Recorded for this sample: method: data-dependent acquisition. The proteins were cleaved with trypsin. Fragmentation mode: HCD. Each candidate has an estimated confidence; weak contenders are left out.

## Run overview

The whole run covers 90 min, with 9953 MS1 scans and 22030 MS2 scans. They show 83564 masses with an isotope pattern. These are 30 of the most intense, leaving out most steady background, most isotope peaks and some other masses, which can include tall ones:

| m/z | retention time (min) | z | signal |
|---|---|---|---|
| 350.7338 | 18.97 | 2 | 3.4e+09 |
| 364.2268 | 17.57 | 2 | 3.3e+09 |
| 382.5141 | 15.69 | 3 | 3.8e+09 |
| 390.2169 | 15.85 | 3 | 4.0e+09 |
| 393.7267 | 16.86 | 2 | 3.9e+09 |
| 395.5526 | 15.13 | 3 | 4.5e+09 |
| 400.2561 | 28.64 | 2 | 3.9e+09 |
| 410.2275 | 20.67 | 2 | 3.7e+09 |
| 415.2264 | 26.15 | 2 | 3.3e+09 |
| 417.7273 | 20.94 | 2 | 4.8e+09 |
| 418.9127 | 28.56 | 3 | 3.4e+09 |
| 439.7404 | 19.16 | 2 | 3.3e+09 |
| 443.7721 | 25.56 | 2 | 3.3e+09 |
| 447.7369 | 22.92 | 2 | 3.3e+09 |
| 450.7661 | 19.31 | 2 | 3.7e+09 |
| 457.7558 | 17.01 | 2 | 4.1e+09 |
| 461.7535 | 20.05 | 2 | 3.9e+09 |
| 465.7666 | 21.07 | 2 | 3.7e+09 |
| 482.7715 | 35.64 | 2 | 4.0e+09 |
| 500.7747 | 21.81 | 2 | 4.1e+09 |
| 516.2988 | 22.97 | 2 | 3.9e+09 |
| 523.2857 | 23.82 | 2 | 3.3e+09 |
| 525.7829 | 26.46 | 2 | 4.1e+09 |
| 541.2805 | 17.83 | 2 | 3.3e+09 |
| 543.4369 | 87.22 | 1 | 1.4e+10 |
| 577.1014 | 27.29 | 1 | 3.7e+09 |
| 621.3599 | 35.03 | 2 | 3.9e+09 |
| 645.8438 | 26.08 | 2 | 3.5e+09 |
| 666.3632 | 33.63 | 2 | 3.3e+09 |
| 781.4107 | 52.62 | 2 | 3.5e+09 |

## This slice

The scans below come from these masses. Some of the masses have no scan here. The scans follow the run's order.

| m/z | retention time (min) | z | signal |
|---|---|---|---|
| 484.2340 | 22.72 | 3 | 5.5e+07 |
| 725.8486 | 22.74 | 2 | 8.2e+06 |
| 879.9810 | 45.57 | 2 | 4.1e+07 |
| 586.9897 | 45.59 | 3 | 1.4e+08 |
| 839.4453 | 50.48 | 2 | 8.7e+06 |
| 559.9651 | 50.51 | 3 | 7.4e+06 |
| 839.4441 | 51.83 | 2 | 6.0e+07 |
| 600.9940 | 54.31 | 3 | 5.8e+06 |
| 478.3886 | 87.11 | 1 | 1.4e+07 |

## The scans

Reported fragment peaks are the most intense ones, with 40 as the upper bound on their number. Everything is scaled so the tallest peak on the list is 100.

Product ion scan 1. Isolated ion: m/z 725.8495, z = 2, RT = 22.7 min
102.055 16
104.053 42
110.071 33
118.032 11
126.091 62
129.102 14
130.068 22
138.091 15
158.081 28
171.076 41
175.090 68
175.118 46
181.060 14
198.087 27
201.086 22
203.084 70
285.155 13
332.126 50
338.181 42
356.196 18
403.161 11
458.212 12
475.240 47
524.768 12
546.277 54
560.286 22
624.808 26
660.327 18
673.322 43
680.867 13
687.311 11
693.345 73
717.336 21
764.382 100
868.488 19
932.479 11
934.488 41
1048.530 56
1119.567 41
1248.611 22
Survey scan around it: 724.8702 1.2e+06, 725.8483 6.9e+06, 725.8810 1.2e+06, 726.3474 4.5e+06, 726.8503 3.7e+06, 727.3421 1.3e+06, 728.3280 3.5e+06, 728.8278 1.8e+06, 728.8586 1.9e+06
Shortlist:
#1 MAEANK[Acetyl]AFAHYR	0.90
Peak annotations:
764.38	y6
693.35	y5
203.08	b2
175.09	a2
126.09	imm(K(ac)-17)
1048.53	y8
546.28	y4
332.13	b3
475.24	y3
175.12	y1
104.05	imm(M)
338.18	y2
1119.57	y9
934.49	y7
110.07	imm(H)
624.81	y10(2+)
201.09	AE internal
1248.61	y10
560.29	y9(2+)
717.34	precursor-17(2+)
660.33	y11(2+)
102.06	imm(E)
285.16	NK[Acetyl] internal
458.21	y3-17
524.77	y8(2+)
403.16	b4
687.31	b6

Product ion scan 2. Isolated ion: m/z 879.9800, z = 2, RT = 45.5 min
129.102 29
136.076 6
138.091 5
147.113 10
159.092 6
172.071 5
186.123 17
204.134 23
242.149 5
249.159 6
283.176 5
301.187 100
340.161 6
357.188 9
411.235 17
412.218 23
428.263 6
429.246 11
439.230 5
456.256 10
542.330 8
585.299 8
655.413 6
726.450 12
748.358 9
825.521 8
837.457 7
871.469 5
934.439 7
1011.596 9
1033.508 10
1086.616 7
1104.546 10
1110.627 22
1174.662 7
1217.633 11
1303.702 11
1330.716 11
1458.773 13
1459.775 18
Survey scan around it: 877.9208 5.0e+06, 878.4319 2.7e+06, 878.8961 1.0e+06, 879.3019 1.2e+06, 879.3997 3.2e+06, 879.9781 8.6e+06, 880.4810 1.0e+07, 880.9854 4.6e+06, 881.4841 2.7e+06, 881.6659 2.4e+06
Shortlist:
#1 GKGNVEYWVALIQPGK	0.99
Peak annotations:
301.19	y3
129.10	y1-18
412.22	y4-17
204.13	y2
1459.78	b13 13C
186.12	b2
411.24	y4-18
1458.77	b13
726.45	y7
1330.72	b12
429.25	y4
1303.70	y11
1217.63	b11
456.26	b5
1033.51	b9
1104.55	b10
147.11	y1
748.36	b7
1011.60	y9
357.19	b4
825.52	y8
542.33	y5
585.30	b6
934.44	b8
1174.66	y10
340.16	b4-17
136.08	imm(Y)
655.41	y6
428.26	a5
159.09	imm(W)
283.18	y3-18
871.47	precursor-17(2+)
439.23	b5-17
172.07	GN internal
242.15	IQ internal

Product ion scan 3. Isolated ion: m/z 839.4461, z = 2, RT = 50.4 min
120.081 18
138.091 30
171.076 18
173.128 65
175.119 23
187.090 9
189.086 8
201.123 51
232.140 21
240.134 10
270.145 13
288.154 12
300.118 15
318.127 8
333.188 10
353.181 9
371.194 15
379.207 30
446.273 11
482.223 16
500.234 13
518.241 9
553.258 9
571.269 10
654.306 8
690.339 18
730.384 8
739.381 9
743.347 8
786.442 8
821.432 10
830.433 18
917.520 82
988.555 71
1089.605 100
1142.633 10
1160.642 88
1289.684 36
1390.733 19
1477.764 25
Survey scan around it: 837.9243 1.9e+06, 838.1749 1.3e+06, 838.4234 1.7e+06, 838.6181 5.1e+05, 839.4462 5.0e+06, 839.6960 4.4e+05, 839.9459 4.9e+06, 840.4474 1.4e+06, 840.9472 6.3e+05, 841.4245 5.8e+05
Shortlist:
#1 SLSTEATAKIVSE[Dehydrated]FGR	0.65
#2 SLSTEATAKIVS[Dehydrated]EFGR	0.25
Peak annotations (top candidate):
1089.61	y10
1160.64	y11
917.52	y8
988.56	y9
173.13	a2
201.12	b2
1289.68	y12
379.21	y3
1477.76	y14
175.12	y1
232.14	y2
1390.73	y13
171.08	ST-18 internal
830.43	precursor-18(2+)
120.08	imm(F)
371.19	b4-18
300.12	STE-18 internal
270.15	b3-18
500.23	b5-18
288.15	b3
1142.63	y11-18
571.27	b6-18
518.24	b5
739.38	y14(2+)
318.13	STE internal
189.09	ST internal
730.38	y14-18(2+)

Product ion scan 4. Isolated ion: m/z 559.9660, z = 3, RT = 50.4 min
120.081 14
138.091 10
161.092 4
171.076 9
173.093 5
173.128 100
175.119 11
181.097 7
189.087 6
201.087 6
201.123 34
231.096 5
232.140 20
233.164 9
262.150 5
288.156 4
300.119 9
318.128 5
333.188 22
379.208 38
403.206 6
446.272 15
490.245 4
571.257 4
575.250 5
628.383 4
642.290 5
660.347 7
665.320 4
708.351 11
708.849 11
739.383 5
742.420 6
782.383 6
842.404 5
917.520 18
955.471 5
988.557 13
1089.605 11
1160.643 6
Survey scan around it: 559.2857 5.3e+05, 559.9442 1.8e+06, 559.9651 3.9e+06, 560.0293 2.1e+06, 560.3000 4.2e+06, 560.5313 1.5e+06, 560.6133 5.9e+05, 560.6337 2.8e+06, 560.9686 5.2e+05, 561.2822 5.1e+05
Shortlist:
#1 SLSTEATAKIVSE[Dehydrated]FGR	0.80
#2 SLSTEATAKIVS[Dehydrated]EFGR	0.05
Peak annotations (top candidate):
173.13	a2
379.21	y3
201.12	b2
232.14	y2
917.52	y8
120.08	imm(F)
988.56	y9
175.12	y1
1089.61	y10
171.08	ST-18 internal
300.12	STE-18 internal
1160.64	y11
189.09	ST internal
201.09	EA internal
173.09	AT internal
231.10	TE internal
739.38	y14(2+)
318.13	STE internal
288.16	b3
161.09	ST-28 internal
490.25	y4

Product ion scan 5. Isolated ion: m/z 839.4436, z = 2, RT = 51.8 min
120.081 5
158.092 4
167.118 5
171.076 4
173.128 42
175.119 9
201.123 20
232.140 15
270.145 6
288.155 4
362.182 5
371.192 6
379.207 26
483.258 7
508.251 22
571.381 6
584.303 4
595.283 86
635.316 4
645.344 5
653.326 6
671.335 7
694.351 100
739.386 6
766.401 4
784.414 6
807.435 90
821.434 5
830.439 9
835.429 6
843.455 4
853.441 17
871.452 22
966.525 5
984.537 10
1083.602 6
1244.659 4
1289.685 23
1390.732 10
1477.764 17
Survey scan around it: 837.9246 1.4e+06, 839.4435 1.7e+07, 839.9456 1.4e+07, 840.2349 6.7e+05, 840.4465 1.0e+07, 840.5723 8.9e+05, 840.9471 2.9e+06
Shortlist:
#1 SLSTE[Dehydrated]ATAKIVSEFGR	0.50
#2 SLSTEAT[Dehydrated]AKIVSEFGR	0.35
Peak annotations (top candidate):
694.35	y6
807.44	y7
595.28	y5
173.13	a2
379.21	y3
1289.69	y12
508.25	y4
871.45	b9
201.12	b2
853.44	b9-18
1477.76	y14
232.14	y2
984.54	b10
1390.73	y13
175.12	y1
830.44	precursor-18(2+)
1083.60	b11
270.15	b3-18
371.19	b4-18
739.39	y14(2+)
966.53	b10-18
120.08	imm(F)
645.34	y12(2+)
362.18	y3-17
288.16	b3
843.46	a9
158.09	y1-17

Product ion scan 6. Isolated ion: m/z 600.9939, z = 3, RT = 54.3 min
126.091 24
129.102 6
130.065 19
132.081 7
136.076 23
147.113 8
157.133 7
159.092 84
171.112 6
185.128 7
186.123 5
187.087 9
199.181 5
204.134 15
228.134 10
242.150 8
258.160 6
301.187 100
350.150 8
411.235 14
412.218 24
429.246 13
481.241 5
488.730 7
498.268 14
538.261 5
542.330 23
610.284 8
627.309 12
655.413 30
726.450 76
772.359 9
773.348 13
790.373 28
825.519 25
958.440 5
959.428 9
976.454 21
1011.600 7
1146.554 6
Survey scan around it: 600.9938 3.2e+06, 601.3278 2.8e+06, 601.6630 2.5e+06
Compared with scan 2, the neutral mass is about 42.01 Da heavier. Shared peaks include that scan's y2, y3, y4, y5, y6, y7, y8 and y9. Moved by the same mass: scan 2's b2 to 228.13, b5 to 498.27, b6 to 627.31, b7 to 790.37, b8 to 976.45.
Shortlist:
#1 [Acetyl]-GKGNVEYWVALIQPGK	0.60
#2 GK[Acetyl]GNVEYWVALIQPGK	0.15
Peak annotations (top candidate):
301.19	y3
159.09	imm(W)
726.45	y7
655.41	y6
790.37	b7
825.52	y8
412.22	y4-17
136.08	imm(Y)
542.33	y5
976.45	b8
204.13	y2
498.27	b5
411.24	y4-18
773.35	b7-17
429.25	y4
627.31	b6
228.13	b2
772.36	b7-18
959.43	b8-17
350.15	YW internal
610.28	b6-17
242.15	IQ internal
147.11	y1
157.13	AL-28 internal
185.13	AL internal
488.73	b8(2+)
1011.60	y9
171.11	VA internal
129.10	y1-18
1146.55	b10
538.26	b9(2+)
481.24	b5-17
186.12	y2-18
958.44	b8-18

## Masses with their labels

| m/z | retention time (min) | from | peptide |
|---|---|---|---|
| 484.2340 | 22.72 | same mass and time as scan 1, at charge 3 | MAEANK[Acetyl]AFAHYR |
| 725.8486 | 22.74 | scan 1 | MAEANK[Acetyl]AFAHYR |
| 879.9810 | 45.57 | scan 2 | GKGNVEYWVALIQPGK |
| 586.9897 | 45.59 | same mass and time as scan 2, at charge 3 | GKGNVEYWVALIQPGK |
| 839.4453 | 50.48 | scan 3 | SLSTEATAKIVSE[Dehydrated]FGR (site uncertain) |
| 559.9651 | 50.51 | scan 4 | SLSTEATAKIVSE[Dehydrated]FGR (site uncertain) |
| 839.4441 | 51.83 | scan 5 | SLSTE[Dehydrated]ATAKIVSEFGR (site uncertain) |
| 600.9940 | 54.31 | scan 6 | [Acetyl]-GKGNVEYWVALIQPGK (uncertain) |
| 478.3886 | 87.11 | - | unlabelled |